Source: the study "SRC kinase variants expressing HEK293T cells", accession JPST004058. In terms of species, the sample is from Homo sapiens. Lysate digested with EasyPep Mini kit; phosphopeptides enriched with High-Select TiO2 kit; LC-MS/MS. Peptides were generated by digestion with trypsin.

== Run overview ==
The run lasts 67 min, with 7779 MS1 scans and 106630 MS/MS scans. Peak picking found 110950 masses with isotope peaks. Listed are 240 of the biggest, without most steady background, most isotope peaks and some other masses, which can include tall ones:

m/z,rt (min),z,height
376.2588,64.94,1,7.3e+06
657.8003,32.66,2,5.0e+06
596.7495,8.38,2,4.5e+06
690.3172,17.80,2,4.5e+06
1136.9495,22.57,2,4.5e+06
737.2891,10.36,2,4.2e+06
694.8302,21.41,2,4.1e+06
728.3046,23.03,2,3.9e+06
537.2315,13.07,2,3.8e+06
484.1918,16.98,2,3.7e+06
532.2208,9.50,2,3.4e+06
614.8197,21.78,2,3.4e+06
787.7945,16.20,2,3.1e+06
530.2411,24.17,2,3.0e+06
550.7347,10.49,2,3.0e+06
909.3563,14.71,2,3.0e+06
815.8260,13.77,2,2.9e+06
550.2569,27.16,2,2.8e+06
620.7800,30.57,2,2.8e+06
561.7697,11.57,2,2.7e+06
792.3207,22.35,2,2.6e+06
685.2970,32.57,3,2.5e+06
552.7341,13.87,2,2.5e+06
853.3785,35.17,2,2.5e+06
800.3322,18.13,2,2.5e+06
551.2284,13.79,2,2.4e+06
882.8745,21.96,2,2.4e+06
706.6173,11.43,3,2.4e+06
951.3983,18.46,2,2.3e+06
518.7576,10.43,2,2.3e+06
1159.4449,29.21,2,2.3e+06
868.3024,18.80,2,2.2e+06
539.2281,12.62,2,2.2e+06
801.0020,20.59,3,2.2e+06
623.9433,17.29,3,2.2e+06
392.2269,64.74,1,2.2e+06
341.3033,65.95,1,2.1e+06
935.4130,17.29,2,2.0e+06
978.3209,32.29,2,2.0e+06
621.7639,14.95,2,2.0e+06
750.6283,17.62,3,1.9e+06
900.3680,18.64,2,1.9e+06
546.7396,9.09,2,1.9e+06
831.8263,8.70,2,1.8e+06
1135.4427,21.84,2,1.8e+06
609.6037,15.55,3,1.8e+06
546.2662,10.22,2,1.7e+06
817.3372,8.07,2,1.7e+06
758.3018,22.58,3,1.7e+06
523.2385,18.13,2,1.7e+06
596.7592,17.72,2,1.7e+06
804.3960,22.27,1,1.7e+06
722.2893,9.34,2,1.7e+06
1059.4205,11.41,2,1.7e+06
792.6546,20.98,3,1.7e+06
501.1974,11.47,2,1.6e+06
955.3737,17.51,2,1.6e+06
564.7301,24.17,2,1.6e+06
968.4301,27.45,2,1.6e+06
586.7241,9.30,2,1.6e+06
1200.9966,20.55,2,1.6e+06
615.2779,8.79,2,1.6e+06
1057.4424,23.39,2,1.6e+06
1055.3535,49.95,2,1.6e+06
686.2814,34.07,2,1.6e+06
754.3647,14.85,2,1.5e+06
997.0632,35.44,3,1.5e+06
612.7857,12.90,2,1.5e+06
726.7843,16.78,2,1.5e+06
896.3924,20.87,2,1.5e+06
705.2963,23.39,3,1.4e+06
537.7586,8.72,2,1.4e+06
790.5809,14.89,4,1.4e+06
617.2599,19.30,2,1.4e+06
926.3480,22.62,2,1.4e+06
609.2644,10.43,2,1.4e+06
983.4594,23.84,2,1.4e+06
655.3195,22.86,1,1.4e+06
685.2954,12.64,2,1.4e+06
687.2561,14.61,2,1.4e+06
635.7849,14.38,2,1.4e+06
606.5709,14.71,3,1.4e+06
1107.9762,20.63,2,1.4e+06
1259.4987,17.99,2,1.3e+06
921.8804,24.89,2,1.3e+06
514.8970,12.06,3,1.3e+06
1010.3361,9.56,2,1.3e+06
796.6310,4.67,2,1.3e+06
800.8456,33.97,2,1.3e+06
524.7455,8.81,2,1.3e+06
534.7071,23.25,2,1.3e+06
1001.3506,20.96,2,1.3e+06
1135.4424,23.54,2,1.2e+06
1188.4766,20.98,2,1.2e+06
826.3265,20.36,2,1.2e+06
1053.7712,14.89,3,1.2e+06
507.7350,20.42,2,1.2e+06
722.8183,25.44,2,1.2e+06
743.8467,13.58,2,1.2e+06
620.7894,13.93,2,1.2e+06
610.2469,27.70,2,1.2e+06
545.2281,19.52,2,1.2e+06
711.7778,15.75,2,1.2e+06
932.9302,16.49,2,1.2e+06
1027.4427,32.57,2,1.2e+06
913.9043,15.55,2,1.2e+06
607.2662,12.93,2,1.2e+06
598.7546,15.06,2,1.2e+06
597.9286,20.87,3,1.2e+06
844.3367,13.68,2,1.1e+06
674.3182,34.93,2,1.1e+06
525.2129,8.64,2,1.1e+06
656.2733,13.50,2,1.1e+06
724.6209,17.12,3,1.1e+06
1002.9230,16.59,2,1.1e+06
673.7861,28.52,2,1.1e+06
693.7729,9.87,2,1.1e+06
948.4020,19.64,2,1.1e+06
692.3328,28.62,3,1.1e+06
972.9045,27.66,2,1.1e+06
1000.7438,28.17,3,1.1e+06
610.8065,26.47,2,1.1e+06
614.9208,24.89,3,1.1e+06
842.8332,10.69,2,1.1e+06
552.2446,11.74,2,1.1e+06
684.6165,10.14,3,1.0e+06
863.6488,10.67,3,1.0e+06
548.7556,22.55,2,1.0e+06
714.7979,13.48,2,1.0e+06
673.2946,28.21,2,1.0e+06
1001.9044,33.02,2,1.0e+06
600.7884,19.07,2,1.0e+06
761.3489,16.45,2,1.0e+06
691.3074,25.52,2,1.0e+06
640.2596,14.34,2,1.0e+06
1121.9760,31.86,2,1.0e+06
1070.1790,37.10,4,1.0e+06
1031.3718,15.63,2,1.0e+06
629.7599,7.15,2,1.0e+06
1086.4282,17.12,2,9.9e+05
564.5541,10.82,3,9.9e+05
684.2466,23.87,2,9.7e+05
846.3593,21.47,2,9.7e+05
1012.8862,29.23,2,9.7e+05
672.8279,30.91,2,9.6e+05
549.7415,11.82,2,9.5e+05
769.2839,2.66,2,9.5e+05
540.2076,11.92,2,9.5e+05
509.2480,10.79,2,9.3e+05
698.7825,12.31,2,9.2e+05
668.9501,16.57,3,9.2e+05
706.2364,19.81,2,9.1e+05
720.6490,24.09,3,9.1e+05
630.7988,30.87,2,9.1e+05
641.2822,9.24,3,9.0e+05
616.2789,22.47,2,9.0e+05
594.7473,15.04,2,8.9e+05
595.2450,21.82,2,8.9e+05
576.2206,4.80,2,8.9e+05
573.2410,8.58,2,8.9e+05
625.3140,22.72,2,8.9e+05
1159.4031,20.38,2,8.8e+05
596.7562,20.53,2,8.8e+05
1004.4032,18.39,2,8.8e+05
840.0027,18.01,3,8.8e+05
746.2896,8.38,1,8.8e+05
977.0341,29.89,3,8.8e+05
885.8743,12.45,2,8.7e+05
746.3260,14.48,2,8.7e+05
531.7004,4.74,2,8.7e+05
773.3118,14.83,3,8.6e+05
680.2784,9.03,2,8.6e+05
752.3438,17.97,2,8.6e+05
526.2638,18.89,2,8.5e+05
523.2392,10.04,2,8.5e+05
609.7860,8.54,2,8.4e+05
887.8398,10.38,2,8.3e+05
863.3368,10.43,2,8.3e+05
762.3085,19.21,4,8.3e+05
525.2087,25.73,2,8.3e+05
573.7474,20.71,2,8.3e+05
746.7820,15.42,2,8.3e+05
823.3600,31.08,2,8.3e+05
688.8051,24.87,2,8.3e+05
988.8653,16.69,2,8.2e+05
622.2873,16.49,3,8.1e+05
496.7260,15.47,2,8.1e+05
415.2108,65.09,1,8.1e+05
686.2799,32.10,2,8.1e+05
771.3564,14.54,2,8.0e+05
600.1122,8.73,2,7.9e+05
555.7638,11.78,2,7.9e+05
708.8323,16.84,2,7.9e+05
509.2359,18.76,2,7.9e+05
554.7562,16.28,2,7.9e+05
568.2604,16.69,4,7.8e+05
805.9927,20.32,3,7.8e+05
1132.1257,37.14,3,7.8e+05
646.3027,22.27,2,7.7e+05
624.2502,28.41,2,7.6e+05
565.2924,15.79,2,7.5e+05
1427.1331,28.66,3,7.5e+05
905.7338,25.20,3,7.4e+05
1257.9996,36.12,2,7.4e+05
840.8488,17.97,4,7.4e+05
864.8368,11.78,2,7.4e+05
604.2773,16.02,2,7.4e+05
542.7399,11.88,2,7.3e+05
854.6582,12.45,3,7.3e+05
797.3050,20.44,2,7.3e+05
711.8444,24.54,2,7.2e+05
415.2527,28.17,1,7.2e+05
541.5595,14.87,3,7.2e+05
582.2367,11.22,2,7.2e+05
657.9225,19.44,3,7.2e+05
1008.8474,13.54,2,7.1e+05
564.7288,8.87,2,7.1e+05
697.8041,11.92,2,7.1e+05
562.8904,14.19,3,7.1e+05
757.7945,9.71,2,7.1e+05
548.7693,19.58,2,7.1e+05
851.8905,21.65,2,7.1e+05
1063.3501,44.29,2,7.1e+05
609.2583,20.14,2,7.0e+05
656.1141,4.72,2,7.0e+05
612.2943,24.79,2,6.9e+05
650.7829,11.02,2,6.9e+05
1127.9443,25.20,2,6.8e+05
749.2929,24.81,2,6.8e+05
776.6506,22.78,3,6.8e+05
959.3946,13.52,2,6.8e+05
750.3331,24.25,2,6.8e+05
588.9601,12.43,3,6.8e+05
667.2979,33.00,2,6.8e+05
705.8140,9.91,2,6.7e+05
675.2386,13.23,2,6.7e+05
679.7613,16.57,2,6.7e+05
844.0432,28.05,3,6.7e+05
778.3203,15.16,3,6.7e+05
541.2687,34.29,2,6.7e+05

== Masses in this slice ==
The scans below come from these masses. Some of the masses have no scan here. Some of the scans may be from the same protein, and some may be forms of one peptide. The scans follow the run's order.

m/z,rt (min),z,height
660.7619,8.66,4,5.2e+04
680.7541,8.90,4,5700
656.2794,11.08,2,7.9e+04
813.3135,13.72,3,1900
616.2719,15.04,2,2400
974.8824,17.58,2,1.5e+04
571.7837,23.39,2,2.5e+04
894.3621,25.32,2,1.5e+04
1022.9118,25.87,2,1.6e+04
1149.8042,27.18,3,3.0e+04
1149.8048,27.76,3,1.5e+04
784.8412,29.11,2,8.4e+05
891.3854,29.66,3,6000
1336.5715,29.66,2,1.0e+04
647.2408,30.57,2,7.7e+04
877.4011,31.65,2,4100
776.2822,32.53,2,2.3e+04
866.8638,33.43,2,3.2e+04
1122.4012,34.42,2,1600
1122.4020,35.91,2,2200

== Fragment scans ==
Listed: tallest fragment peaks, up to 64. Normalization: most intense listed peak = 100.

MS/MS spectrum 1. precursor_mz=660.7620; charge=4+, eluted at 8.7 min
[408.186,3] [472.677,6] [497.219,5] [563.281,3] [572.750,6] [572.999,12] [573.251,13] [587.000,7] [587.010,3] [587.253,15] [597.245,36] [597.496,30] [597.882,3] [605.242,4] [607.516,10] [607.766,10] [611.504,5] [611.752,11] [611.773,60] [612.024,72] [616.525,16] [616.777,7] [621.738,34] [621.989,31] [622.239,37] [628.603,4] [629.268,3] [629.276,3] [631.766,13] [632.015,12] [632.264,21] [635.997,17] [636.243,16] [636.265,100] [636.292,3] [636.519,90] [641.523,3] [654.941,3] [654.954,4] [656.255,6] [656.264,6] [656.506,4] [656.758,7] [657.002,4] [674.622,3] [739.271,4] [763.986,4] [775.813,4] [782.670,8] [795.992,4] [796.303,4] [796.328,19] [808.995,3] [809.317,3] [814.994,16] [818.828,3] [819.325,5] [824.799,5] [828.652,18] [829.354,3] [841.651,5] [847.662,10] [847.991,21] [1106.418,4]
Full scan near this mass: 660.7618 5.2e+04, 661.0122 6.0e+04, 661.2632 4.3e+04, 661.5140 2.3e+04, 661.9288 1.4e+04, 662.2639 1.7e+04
Putative peptide: VGPGNHGTEGSGGERHS(+79.97)DTDS(+79.97)DRR
Chance of being right: 0.25
Also possible: VGPGNHGTEGS(+79.97)GGERHSDTDS(+79.97)DRR [0.20]; VGPGNHGTEGSGGERHS(+79.97)DT(+79.97)DSDRR [0.10]; VGPGNHGTEGS(+79.97)GGERHSDT(+79.97)DSDRR [0.10]; something unlisted [0.35]
Protein: Translocation protein SEC62 (SEC62, Q99442), if the peptide is right
Assigned peaks for the leading candidate: y(7) 2+ 472.677, y(15) 3+ 597.882, y(19) 3+ 739.271, y(21) 3+ 796.303, y(22) 3+ 828.652, y(22) 4+ 621.738, y(23) 3+ 847.662, y(23) 4+ 635.997, b(11) 2+ 497.219, y(14)-H3PO4 2+ 818.828, b(5)-NH3 408.186, b(22)-H3PO4 2+ 1106.418, precursor-H3PO4 4+ 636.265, precursor-H2O 4+ 656.255, precursor-NH3 4+ 656.506, y(22) 4+ 13C 621.989, y(22) 4+ 13C2 622.239, y(23) 4+ 13C 636.243, precursor-H3PO4 4+ 13C 636.519, precursor-NH3 4+ 13C 656.758, y(14)-H3PO4 2+ 13C 819.325, y(23) 3+ 13C 847.991

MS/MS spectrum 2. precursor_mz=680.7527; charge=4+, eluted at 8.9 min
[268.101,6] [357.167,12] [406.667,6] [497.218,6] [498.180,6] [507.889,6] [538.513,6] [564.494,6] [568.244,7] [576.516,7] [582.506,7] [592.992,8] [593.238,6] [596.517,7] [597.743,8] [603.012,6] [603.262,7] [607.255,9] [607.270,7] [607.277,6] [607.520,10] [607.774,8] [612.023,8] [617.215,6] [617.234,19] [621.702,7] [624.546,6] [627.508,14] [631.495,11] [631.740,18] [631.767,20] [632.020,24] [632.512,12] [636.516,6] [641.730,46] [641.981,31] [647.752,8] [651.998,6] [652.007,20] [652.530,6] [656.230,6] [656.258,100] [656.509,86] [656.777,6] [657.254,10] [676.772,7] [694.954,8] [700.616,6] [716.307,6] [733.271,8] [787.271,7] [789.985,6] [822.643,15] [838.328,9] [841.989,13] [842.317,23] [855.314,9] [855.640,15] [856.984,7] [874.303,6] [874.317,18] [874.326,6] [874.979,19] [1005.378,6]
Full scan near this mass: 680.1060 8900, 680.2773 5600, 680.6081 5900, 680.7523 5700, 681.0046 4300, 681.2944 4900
Putative peptide: no confident match

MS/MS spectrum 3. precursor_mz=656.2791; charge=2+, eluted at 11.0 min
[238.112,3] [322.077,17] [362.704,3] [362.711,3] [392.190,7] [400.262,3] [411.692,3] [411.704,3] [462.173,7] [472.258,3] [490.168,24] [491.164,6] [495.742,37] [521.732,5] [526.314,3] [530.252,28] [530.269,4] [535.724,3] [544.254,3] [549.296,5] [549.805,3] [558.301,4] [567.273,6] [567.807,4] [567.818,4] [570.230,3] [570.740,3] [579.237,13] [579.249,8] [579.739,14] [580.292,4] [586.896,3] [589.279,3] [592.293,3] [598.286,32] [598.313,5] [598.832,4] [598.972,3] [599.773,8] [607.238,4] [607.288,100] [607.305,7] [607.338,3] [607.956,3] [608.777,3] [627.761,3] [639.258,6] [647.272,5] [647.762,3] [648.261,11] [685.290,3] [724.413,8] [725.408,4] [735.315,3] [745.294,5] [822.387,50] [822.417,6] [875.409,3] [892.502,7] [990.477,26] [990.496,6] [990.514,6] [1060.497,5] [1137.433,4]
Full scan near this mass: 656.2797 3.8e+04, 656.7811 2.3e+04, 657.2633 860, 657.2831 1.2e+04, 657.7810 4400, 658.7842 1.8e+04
Putative peptide: GPS(+79.97)PAPASS(+79.97)PKR
Chance of being right: 0.95
Also possible: none in contention
Protein: Splicing factor, arginine/serine-rich 19 (SCAF1, Q9H7N4)
Assigned peaks: y(3) 400.262, y(4) 567.273, y(7) 822.387, y(7) 2+ 411.692, y(9) 990.477, y(9) 2+ 495.742, y(10) 2+ 579.237, y(11) 2+ 627.761, b(3) 322.077, b(5) 490.168, b(8) 745.294, b(11) 1137.433, y(7)-H3PO4 724.413, y(7)-H3PO4 2+ 362.711, y(8)-H2O 875.409, y(9)-H3PO4 892.502, y(10)-H3PO4 2+ 530.252, y(10)-H2O 2+ 570.230, b(5)-H3PO4 392.190, a(5) 462.173, precursor-H3PO4 2+ 607.288, precursor-H2O 2+ 647.272, precursor-NH3 2+ 647.762, y(10) 2+ 13C 579.739

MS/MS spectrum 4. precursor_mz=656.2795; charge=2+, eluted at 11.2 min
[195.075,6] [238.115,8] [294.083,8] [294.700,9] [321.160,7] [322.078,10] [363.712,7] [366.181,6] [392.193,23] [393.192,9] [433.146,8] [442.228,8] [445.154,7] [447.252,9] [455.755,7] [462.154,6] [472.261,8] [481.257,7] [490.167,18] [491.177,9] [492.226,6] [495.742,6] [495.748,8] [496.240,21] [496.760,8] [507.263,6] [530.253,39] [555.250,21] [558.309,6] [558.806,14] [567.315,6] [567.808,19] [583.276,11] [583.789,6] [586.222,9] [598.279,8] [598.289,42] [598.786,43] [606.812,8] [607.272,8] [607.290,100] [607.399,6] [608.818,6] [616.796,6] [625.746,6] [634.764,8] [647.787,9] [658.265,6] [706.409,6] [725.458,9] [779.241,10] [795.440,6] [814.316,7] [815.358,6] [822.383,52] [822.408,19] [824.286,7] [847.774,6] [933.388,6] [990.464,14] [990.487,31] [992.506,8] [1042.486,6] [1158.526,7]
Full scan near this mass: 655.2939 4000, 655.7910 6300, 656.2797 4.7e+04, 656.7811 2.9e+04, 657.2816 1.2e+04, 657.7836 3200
The same precursor as scan 3 and at about the same time. The peaks in common include scan 3's b(3), b(5), y(7), y(9) and y(9) 2+.
Putative peptide: GPS(+79.97)PAPASS(+79.97)PKR
Chance of being right: 0.80
Also possible: GPS(+79.97)PAPAS(+79.97)SPKR [0.15]
Protein: Splicing factor, arginine/serine-rich 19 (SCAF1, Q9H7N4)
Assigned peaks for the leading candidate: y(7) 822.383, y(9) 990.487, y(9) 2+ 495.742, b(3) 322.078, b(5) 490.167, b(7) 658.265, y(8)-H3PO4 795.440, y(10)-H3PO4 2+ 530.253, b(4)-H3PO4 321.160, b(5)-H3PO4 392.193, b(9)-H3PO4 814.316, a(3) 294.083, precursor-H3PO4 2+ 607.290, internal PS(+79.97)PA 433.146

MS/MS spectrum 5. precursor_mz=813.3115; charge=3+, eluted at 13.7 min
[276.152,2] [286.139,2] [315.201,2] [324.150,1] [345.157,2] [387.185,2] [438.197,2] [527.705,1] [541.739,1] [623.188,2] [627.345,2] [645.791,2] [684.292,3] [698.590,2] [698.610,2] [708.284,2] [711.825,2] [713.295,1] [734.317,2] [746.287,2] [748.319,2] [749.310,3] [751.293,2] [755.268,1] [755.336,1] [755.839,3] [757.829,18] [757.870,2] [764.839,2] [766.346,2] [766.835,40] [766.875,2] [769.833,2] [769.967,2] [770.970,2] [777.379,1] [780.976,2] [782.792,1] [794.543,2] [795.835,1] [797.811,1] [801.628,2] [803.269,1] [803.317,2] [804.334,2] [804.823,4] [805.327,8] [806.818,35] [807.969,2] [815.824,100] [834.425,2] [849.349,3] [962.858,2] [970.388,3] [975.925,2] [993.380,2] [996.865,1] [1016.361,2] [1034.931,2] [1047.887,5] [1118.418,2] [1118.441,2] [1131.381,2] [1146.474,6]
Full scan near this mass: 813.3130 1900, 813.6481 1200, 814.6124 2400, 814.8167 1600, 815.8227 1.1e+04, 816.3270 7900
Putative peptide: unassigned

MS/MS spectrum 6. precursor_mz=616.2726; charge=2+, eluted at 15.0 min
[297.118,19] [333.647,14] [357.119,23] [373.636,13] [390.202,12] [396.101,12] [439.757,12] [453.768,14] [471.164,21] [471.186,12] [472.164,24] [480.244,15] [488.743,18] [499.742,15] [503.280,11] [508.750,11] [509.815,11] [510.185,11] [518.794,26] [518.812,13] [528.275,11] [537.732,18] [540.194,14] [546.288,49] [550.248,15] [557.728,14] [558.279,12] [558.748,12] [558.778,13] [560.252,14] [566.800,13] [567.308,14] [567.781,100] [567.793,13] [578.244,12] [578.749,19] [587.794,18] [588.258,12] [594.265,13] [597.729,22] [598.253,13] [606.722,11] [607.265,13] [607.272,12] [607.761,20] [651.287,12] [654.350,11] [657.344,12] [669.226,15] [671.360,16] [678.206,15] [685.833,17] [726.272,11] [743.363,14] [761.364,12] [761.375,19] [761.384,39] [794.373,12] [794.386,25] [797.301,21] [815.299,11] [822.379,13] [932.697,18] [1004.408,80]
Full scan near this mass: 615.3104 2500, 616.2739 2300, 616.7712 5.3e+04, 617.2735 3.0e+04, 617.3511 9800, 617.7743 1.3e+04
Putative peptide: GGLY(+79.97)SQEQAAK
Chance of being right: 0.90
Also possible: none in contention
Protein: Guanine nucleotide-binding protein-like 3-like protein (GNL3L, Q9NVN8)
Assigned peaks: y(5) 546.288, y(7) 761.375, y(8) 1004.408, b(4) 471.164, b(7) 815.299, y(5)-H2O 528.275, y(7)-H2O 743.363, y(9)-H2O 2+ 550.248, y(10)-H2O 2+ 578.749, b(6)-NH3 669.226, precursor-H2O 2+ 607.265, precursor-NH3 2+ 607.761

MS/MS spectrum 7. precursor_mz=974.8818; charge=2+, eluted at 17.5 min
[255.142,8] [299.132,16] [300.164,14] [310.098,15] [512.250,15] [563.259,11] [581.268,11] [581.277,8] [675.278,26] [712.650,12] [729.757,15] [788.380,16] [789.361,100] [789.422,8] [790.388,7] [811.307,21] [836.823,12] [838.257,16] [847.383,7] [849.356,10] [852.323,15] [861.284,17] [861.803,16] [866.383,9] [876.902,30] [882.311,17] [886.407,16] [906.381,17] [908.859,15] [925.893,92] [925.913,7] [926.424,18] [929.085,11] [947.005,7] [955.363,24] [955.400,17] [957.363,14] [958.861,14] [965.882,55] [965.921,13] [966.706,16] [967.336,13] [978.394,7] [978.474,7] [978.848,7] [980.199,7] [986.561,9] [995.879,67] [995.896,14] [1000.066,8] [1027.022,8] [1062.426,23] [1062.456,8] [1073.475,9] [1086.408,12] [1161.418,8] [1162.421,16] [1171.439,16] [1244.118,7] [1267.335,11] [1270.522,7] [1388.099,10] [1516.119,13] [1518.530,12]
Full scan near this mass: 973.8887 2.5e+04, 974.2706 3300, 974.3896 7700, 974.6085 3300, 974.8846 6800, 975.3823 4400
Putative peptide: KGNPDS(+79.97)VSNT(+79.97)PEMEQR
Chance of being right: 0.70
Also possible: KGNPDS(+79.97)VS(+79.97)NTPEMEQR [0.15]
Protein: Nuclear valosin-containing protein-like (NVL, O15381)
Assigned peaks for the leading candidate: y(4) 563.259, y(6) 789.361, y(9) 1171.439, y(10) 1270.522, y(14) 2+ 882.311, b(3) 300.164, b(5) 512.250, y(5)-NH3 675.278, y(9)-H3PO4 1073.475, b(6)-H3PO4 581.268, b(10)-H3PO4 1062.426, precursor-H3PO4 2+ 925.893, precursor-H2O 2+ 965.882

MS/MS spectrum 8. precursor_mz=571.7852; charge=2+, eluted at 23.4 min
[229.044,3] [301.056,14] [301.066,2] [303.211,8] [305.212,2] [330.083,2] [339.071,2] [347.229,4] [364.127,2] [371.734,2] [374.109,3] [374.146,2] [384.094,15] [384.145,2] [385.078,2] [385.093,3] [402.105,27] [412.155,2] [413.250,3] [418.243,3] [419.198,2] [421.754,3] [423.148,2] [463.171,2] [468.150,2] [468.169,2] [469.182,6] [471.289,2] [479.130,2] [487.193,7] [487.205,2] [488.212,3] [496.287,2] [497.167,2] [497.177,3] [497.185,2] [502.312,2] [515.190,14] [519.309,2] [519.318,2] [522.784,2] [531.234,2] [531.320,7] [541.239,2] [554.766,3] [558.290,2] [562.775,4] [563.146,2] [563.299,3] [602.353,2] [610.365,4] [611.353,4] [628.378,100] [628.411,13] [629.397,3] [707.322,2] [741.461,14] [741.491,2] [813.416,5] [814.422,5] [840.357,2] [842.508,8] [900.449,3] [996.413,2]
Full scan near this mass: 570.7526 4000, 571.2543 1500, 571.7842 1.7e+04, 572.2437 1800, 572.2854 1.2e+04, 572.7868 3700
Putative peptide: GY(+79.97)TIPLDKR
Chance of being right: 0.99
Also possible: none in contention
Protein: SNW domain-containing protein 1 (SNW1, Q13573)
Assigned peaks: y(2) 303.211, y(3) 418.243, y(4) 531.320, y(5) 628.378, y(6) 741.461, y(7) 842.508, y(7) 2+ 421.754, b(2) 301.056, b(3) 402.105, b(4) 515.190, b(7) 840.357, y(5)-H2O 610.365, y(5)-NH3 611.353, y(7)-NH3 2+ 413.250, b(3)-H2O 384.094, b(4)-H2O 497.177, b(6)-H2O 707.322, a(3) 374.109, a(4) 487.193, precursor-H2O 2+ 562.775

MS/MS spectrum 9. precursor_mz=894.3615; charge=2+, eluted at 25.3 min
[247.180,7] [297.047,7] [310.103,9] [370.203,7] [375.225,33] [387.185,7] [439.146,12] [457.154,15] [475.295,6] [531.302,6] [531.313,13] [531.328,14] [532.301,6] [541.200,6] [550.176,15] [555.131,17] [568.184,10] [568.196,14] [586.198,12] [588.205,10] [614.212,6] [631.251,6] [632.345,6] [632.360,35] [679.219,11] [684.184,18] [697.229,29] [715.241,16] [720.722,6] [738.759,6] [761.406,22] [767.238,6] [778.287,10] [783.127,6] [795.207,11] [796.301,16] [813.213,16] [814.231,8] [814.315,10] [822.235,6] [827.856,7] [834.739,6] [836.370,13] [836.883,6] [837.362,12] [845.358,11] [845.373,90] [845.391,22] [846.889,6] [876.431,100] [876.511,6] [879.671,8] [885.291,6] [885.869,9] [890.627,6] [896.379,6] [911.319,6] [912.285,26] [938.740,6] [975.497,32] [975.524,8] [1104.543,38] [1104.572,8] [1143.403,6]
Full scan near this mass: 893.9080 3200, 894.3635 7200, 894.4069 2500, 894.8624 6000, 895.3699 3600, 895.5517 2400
Putative peptide: ES(+79.97)EEEEVDETGVEVK
Chance of being right: 0.99
Also possible: none in contention
Protein: Nascent polypeptide-associated complex subunit alpha (NACA, Q13765) (or a close relative)
Assigned peaks: y(3) 375.225, y(5) 531.313, y(6) 632.360, y(7) 761.406, y(8) 876.431, y(9) 975.497, y(10) 1104.543, b(2) 297.047, b(4) 555.131, b(5) 684.184, b(6) 813.213, b(7) 912.285, b(4)-H3PO4 457.154, b(5)-H3PO4 586.198, b(6)-H3PO4 715.241, b(6)-H2O 795.207, b(7)-H3PO4 814.315, precursor-H3PO4 2+ 845.373, internal ETGV 387.185

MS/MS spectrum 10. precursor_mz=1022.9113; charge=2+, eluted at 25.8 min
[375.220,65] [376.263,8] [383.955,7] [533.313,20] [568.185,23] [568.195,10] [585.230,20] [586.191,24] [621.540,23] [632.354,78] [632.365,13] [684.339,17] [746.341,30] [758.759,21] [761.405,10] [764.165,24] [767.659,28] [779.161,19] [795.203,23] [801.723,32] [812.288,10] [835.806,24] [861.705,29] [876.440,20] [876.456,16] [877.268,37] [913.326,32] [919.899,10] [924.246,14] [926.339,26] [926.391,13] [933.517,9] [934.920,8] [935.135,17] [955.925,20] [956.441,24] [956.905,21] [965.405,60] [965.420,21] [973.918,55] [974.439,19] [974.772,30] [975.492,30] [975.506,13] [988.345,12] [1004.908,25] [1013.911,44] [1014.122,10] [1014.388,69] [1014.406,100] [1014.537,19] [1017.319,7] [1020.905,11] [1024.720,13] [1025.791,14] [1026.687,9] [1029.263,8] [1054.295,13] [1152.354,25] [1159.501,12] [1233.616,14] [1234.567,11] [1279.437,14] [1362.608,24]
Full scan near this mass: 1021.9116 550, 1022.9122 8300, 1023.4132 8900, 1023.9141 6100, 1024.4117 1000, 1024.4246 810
Compared with scan 9, the neutral mass is about 257.10 Da heavier. Recurring here: scan 9's y(3), y(6), y(7), y(8) and y(9).
Putative peptide: QEES(+79.97)EEEEVDETGVEVK
Chance of being right: 0.80
Also possible: something unlisted [0.20]
Protein: Nascent polypeptide-associated complex subunit alpha (NACA, Q13765) (or a close relative), if the peptide is right
Assigned peaks: y(3) 375.220, y(6) 632.365, y(7) 761.405, y(8) 876.440, y(9) 975.506, y(12) 1362.608, y(13) 2+ 746.341, b(6)-NH3 795.203, b(7)-NH3 924.246, b(9)-NH3 1152.354, precursor-H3PO4 2+ 973.918, precursor-H2O 2+ 1013.911, precursor-NH3 2+ 1014.388, precursor-H2O 2+ 13C 1014.406

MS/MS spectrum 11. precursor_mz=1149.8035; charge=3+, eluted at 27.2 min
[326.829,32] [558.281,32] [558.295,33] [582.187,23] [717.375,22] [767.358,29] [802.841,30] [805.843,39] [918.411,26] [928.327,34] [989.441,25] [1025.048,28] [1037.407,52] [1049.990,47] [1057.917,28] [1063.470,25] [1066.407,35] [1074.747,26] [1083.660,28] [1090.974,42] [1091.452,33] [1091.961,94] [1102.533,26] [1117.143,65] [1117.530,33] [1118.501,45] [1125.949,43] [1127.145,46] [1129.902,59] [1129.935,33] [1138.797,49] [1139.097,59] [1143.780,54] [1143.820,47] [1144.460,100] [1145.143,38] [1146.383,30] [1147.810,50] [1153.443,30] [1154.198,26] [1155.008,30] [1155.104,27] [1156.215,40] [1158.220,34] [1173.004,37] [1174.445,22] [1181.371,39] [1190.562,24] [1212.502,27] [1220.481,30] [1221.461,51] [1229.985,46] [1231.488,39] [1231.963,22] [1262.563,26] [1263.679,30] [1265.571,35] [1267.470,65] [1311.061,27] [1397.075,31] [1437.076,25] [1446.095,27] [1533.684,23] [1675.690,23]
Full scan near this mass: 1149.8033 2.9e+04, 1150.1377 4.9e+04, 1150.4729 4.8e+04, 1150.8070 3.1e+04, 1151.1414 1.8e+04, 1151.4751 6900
Putative peptide: REES(+79.97)PMDVDQPS(+79.97)PSAQDTQSIASDGTPQGEK
Chance of being right: 0.55
Also possible: REES(+79.97)PMDVDQPSPS(+79.97)AQDTQSIASDGTPQGEK [0.20]; REES(+79.97)PMDVDQPSPSAQDT(+79.97)QSIASDGTPQGEK [0.05]; something unlisted [0.20]
Protein: E3 ubiquitin-protein ligase HUWE1 (HUWE1, Q7Z6Z7)
Assigned peaks for the leading candidate: y(5) 558.295, y(9) 918.411, y(10) 989.441, y(11) 1102.533, y(15) 1533.684, y(15) 2+ 767.358, y(21) 2+ 1090.974, y(22) 2+ 1155.008, y(23) 2+ 1212.502, b(4) 582.187, b(10) 1267.470, b(19) 2+ 1129.935, b(21) 2+ 1229.985, y(25)-NH3 2+ 1311.061, b(21)-NH3 2+ 1221.461, precursor-H3PO4 3+ 1117.143, precursor-H2O 3+ 1143.780

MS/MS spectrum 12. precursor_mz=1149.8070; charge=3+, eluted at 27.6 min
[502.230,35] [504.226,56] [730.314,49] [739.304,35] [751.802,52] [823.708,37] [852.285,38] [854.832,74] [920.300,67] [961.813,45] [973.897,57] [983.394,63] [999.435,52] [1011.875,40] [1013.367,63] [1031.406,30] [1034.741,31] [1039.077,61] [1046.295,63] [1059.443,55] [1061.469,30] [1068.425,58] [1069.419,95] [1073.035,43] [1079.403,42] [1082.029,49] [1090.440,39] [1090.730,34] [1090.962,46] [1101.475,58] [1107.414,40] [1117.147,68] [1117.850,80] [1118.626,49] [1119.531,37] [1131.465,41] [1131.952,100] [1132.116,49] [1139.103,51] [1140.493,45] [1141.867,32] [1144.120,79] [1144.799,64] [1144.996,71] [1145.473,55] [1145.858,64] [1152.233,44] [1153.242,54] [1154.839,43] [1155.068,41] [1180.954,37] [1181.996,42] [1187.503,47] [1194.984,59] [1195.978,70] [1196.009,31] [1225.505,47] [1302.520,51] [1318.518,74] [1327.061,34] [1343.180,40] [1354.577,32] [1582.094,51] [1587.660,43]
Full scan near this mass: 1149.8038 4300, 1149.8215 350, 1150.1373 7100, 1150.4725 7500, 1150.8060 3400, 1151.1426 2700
Putative peptide: REESPMDVDQPS(+79.97)PSAQDTQSIASDGT(+79.97)PQGEK
Chance of being right: 0.20
Also possible: REESPMDVDQPSPSAQDTQS(+79.97)IASDGT(+79.97)PQGEK [0.10]; REESPMDVDQPS(+79.97)PSAQDTQSIAS(+79.97)DGTPQGEK [0.05]; REESPMDVDQPSPSAQDT(+79.97)QSIASDGT(+79.97)PQGEK [0.05]; something unlisted [0.60]
Protein: E3 ubiquitin-protein ligase HUWE1 (HUWE1, Q7Z6Z7), if the peptide is right
Assigned peaks for the leading candidate: y(6) 739.304, y(10) 1069.419, y(22) 2+ 1194.984, b(4) 502.230, b(6) 730.314, b(9) 1059.443, b(10) 1187.503, b(22) 2+ 1225.505, precursor-H3PO4 3+ 1117.147, precursor-NH3 3+ 1144.120

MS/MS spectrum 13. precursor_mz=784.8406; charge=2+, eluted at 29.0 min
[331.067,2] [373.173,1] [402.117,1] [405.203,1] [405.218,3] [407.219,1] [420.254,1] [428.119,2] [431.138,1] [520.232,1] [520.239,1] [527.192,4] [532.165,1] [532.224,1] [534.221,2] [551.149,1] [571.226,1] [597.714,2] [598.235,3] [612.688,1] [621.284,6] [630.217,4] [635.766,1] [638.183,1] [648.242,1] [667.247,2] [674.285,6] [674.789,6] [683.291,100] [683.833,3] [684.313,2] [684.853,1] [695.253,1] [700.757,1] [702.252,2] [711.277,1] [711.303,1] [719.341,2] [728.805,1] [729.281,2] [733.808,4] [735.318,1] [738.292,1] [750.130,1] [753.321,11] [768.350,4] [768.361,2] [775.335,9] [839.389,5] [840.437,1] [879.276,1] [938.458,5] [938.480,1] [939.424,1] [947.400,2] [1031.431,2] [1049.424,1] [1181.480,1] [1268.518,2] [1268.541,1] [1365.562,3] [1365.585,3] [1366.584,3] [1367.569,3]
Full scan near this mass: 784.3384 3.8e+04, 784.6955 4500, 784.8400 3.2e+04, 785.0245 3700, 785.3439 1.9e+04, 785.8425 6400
Putative peptide: LSGEM(+15.99)PPASPS(+79.97)FPR
Chance of being right: 0.25
Also possible: LSGEM(+15.99)PPAS(+79.97)PSFPR [0.05]; something unlisted [0.70]
Protein: Lethal(3)malignant brain tumor-like protein 3 (L3MBTL3, Q96JM7), if the peptide is right
Assigned peaks for the leading candidate: y(5) 683.291, b(5) 534.221, y(8)-H3PO4 840.437, internal PASPS(+79.97)F 667.247

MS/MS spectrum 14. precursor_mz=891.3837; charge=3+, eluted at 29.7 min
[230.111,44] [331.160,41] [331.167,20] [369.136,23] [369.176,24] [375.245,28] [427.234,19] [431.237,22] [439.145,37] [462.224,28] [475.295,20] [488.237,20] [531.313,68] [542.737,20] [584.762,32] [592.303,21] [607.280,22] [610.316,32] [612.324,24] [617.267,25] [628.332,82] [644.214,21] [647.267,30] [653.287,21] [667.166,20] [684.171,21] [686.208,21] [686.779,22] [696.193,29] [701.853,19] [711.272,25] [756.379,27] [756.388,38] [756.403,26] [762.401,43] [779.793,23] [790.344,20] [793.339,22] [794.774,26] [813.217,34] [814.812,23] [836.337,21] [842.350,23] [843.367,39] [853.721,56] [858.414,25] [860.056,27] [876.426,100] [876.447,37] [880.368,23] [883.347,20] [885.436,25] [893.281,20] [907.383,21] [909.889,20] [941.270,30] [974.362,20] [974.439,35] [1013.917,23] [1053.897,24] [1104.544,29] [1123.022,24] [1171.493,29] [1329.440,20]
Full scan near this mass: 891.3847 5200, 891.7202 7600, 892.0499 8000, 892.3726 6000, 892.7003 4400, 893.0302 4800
Relative to scan 9, the neutral mass is about 884.42 Da heavier. Recurring here: that scan's y(5), y(8) and y(10).
Putative peptide: TQTPTVQEES(+79.97)EEEEVDETGVEVK
Chance of being right: 0.90
Also possible: none in contention
Protein: Nascent polypeptide-associated complex subunit alpha (NACA, Q13765) (or a close relative)
Assigned peaks: y(5) 531.313, y(8) 876.426, y(10) 1104.544, y(20) 2+ 1171.493, b(2) 230.111, b(3) 331.160, b(6) 628.332, b(7) 756.388, b(8) 885.436, y(8)-H2O 858.414, y(16)-H3PO4 2+ 909.889, y(17)-H2O 2+ 1013.917, b(6)-H2O 610.316

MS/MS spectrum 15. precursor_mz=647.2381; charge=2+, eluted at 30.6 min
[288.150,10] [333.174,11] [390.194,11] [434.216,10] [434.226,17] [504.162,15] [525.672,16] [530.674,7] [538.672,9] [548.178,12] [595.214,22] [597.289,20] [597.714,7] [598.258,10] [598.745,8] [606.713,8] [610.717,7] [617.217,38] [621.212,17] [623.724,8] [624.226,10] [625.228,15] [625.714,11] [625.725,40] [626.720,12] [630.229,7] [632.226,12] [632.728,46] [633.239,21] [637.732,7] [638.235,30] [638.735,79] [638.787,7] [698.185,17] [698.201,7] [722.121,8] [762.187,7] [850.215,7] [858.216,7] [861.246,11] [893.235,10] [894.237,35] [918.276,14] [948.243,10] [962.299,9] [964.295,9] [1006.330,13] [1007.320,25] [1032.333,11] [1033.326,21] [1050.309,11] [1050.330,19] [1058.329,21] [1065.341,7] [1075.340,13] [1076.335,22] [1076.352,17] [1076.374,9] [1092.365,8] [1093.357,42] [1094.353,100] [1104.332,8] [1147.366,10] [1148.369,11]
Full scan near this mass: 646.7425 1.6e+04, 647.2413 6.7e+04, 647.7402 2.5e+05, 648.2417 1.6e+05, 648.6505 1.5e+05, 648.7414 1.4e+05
Putative peptide: LSSSSDC(+57.02)S(+79.97)ENK
Chance of being right: 0.55
Also possible: LSSSS(+79.97)DC(+57.02)SENK [0.30]; LSSS(+79.97)SDC(+57.02)SENK [0.10]
Protein: MSL complex subunit 3 (MSL3, Q8N5Y2)
Assigned peaks for the leading candidate: y(3) 390.194, y(8) 1006.330, y(9) 1093.357, b(3) 288.150, b(9) 1033.326, b(10) 1147.366, y(9)-H2O 1075.340, y(9)-NH3 1076.335, y(9)-NH3 2+ 538.672, precursor-H3PO4 2+ 598.258, precursor-H2O 2+ 638.235, precursor-NH3 2+ 638.735, y(9)-H2O 13C 1076.352, b(10) 13C 1148.369

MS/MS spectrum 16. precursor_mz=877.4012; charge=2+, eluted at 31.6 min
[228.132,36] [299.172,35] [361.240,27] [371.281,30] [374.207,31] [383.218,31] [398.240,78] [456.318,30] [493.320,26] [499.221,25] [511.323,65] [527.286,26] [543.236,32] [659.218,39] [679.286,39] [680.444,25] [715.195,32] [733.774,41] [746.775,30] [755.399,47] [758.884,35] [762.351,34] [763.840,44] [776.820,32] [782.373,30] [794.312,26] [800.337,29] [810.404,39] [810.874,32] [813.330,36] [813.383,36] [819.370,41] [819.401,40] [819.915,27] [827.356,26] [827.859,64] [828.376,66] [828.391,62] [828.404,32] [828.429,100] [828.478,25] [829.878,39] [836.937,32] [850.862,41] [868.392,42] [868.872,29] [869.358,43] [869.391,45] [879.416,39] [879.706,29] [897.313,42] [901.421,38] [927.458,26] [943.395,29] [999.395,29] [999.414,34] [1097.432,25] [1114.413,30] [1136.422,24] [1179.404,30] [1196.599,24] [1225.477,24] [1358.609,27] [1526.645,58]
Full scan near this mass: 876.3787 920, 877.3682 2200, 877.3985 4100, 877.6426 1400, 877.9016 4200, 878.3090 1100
Putative peptide: INLGLEDDGVADES(+79.97)VK
Chance of being right: 0.25
Also possible: something unlisted [0.75]
Protein: Centrosomal protein of 97 kDa (CEP97, Q8IW35), if the peptide is right
Assigned peaks: y(7) 827.356, y(9) 999.395, y(10) 1114.413, y(14) 1526.645, y(14) 2+ 763.840, b(2) 228.132, b(4) 398.240, b(5) 511.323, b(7) 755.399, b(9) 927.458, y(9)-H3PO4 901.421, y(11)-H2O 1225.477, b(5)-H2O 493.320, precursor-H3PO4 2+ 828.404, precursor-H2O 2+ 868.392, precursor-NH3 2+ 868.872

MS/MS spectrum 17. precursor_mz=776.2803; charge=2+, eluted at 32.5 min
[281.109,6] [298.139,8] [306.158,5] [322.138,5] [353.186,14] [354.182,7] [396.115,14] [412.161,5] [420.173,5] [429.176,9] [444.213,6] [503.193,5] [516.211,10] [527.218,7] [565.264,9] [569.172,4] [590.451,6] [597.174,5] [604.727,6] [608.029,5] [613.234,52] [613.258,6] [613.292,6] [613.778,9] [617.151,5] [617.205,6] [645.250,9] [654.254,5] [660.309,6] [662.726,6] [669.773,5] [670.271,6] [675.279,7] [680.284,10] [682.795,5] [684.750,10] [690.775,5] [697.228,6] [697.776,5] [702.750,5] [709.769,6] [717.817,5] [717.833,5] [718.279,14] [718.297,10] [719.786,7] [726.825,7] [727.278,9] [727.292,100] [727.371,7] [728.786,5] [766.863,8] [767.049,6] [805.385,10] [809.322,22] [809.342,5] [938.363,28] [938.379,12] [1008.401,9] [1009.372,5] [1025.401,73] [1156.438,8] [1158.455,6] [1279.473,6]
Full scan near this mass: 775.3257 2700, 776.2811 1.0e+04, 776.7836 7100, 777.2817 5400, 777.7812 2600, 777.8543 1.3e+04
Putative peptide: DLS(+79.97)MSEEDQMMR
Chance of being right: 0.99
Also possible: none in contention
Protein: E3 ubiquitin-protein ligase HUWE1 (HUWE1, Q7Z6Z7)
Assigned peaks: y(2) 306.158, y(4) 565.264, y(5) 680.284, y(6) 809.322, y(7) 938.363, y(8) 1025.401, y(9) 1156.438, b(3) 396.115, y(3)-NH3 420.173, y(10)-H3PO4 2+ 613.234, y(11)-H3PO4 2+ 669.773, b(3)-H3PO4 298.139, b(4)-H3PO4 429.176, b(5)-H3PO4 516.211, b(6)-H3PO4 645.250, b(11)-H3PO4 1279.473, precursor-H3PO4 2+ 727.292, y(11)-H3PO4 2+ 13C 670.271

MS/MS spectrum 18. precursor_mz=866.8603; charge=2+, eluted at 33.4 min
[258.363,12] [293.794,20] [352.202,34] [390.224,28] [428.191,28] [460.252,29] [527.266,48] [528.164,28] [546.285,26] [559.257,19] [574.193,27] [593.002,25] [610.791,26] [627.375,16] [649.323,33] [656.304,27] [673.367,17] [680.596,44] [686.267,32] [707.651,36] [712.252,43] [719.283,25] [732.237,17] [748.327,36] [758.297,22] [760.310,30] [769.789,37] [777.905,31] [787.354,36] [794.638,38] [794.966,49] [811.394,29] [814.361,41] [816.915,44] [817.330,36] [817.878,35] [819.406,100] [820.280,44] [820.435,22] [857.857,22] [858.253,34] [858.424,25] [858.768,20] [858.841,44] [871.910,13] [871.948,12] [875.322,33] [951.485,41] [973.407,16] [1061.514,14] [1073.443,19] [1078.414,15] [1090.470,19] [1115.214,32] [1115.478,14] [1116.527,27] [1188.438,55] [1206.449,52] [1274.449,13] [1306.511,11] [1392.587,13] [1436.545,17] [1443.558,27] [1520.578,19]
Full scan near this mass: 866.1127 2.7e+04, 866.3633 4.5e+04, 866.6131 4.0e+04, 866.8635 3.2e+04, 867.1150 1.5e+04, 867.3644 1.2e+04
Putative peptide: PGAAMVEMADGY(+79.97)AVDR
Chance of being right: 0.99
Also possible: none in contention
Protein: Heterogeneous nuclear ribonucleoprotein L (HNRNPL, P14866)
Assigned peaks: y(4) 460.252, y(6) 760.310, y(7) 875.322, y(10) 1206.449, y(12) 1436.545, b(5) 428.191, b(6) 527.266, b(7) 656.304, b(8) 787.354, b(10) 973.407, b(14) 1443.558, y(5)-NH3 686.267, y(10)-H2O 1188.438, precursor-H3PO4 2+ 817.878, precursor-H2O 2+ 857.857

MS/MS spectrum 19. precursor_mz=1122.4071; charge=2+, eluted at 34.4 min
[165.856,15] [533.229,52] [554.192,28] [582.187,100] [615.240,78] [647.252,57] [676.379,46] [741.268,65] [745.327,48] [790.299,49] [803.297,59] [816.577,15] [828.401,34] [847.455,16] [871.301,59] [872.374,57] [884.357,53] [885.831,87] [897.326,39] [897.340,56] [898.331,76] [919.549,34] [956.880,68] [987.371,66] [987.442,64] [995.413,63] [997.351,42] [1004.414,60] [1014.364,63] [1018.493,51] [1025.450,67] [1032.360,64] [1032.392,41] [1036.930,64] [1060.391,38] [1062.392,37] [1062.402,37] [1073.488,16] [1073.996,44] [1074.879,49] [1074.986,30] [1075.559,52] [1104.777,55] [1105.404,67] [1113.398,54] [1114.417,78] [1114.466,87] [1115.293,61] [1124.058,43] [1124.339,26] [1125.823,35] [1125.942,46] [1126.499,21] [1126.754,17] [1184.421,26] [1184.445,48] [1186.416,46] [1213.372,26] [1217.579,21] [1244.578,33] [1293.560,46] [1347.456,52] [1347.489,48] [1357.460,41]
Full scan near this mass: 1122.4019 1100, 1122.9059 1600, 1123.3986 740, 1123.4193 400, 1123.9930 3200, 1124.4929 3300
Putative peptide: SMGYDDLDYGMM(+15.99)SDY(+79.97)GTAR
Chance of being right: 0.30
Also possible: SMGYDDLDYGM(+15.99)MSDY(+79.97)GTAR [0.25]; something unlisted [0.45]
Protein: Catenin delta-1 (CTNND1, O60716), if the peptide is right
Assigned peaks for the leading candidate: y(5) 647.252, y(10) 1184.421, y(11) 1347.489, b(5) 554.192, b(8) 897.326, b(9) 1060.391, a(9) 1032.392, precursor-H2O 2+ 1113.398

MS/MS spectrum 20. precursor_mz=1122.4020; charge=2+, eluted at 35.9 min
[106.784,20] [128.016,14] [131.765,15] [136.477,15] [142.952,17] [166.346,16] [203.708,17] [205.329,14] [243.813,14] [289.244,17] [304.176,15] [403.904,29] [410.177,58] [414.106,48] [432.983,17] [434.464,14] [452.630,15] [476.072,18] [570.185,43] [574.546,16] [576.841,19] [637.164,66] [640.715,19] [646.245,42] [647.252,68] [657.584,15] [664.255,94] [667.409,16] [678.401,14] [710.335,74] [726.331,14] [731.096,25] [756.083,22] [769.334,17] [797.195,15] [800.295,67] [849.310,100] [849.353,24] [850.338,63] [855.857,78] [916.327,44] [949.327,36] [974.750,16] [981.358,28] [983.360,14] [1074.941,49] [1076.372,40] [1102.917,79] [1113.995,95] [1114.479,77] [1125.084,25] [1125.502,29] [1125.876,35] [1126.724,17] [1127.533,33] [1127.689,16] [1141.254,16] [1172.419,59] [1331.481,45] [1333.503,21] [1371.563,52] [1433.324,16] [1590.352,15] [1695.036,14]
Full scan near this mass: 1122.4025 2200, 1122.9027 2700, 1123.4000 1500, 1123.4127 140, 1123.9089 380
Putative peptide: SM(+15.99)GYDDLDYGMMSDY(+79.97)GTAR
Chance of being right: 0.85
Also possible: something unlisted [0.15]
Protein: Catenin delta-1 (CTNND1, O60716)
Assigned peaks: y(5) 647.252, y(7) 849.310, y(11) 1331.481, b(5) 570.185, b(9) 1076.372

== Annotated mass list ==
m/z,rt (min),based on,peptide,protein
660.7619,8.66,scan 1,VGPGNHGTEGSGGERHS(+79.97)DTDS(+79.97)DRR (only a guess),"SEC62, if the peptide is right"
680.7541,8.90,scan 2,unknown,-
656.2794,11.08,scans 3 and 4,GPS(+79.97)PAPASS(+79.97)PKR,SCAF1
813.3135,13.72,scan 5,unknown,-
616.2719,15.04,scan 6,GGLY(+79.97)SQEQAAK,GNL3L
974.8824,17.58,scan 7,KGNPDS(+79.97)VSNT(+79.97)PEMEQR (site uncertain),NVL
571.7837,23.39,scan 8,GY(+79.97)TIPLDKR,SNW1
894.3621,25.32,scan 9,ES(+79.97)EEEEVDETGVEVK,NACA (or a close relative)
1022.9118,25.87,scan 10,QEES(+79.97)EEEEVDETGVEVK (uncertain),"NACA (or a close relative), if the peptide is right"
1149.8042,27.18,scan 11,REES(+79.97)PMDVDQPS(+79.97)PSAQDTQSIASDGTPQGEK (site uncertain),HUWE1
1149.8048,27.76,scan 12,REESPMDVDQPS(+79.97)PSAQDTQSIASDGT(+79.97)PQGEK (only a guess),"HUWE1, if the peptide is right"
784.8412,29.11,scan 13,LSGEM(+15.99)PPASPS(+79.97)FPR (only a guess),"L3MBTL3, if the peptide is right"
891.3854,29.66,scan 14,TQTPTVQEES(+79.97)EEEEVDETGVEVK,NACA (or a close relative)
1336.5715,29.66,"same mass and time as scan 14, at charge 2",TQTPTVQEES(+79.97)EEEEVDETGVEVK,NACA (or a close relative)
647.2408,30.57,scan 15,LSSSSDC(+57.02)S(+79.97)ENK (site uncertain),MSL3
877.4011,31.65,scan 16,INLGLEDDGVADES(+79.97)VK (only a guess),"CEP97, if the peptide is right"
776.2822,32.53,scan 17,DLS(+79.97)MSEEDQMMR,HUWE1
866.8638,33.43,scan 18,PGAAMVEMADGY(+79.97)AVDR,HNRNPL
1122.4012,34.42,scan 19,SMGYDDLDYGMM(+15.99)SDY(+79.97)GTAR (only a guess),"CTNND1, if the peptide is right"
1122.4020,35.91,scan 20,SM(+15.99)GYDDLDYGMMSDY(+79.97)GTAR,CTNND1

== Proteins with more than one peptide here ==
- Scans 9 and 14: 2 peptides of Nascent polypeptide-associated complex subunit alpha (NACA, Q13765). These scans cover residues 157-179 of its 215 residues. Each could also come from a close relative. Scan 10 may belong here too.
- Scans 11 and 17: 2 peptides of E3 ubiquitin-protein ligase HUWE1 (HUWE1, Q7Z6Z7). These scans cover residues 1366-1377 and 3805-3835 of its 4374 residues. Scan 12 may belong here too.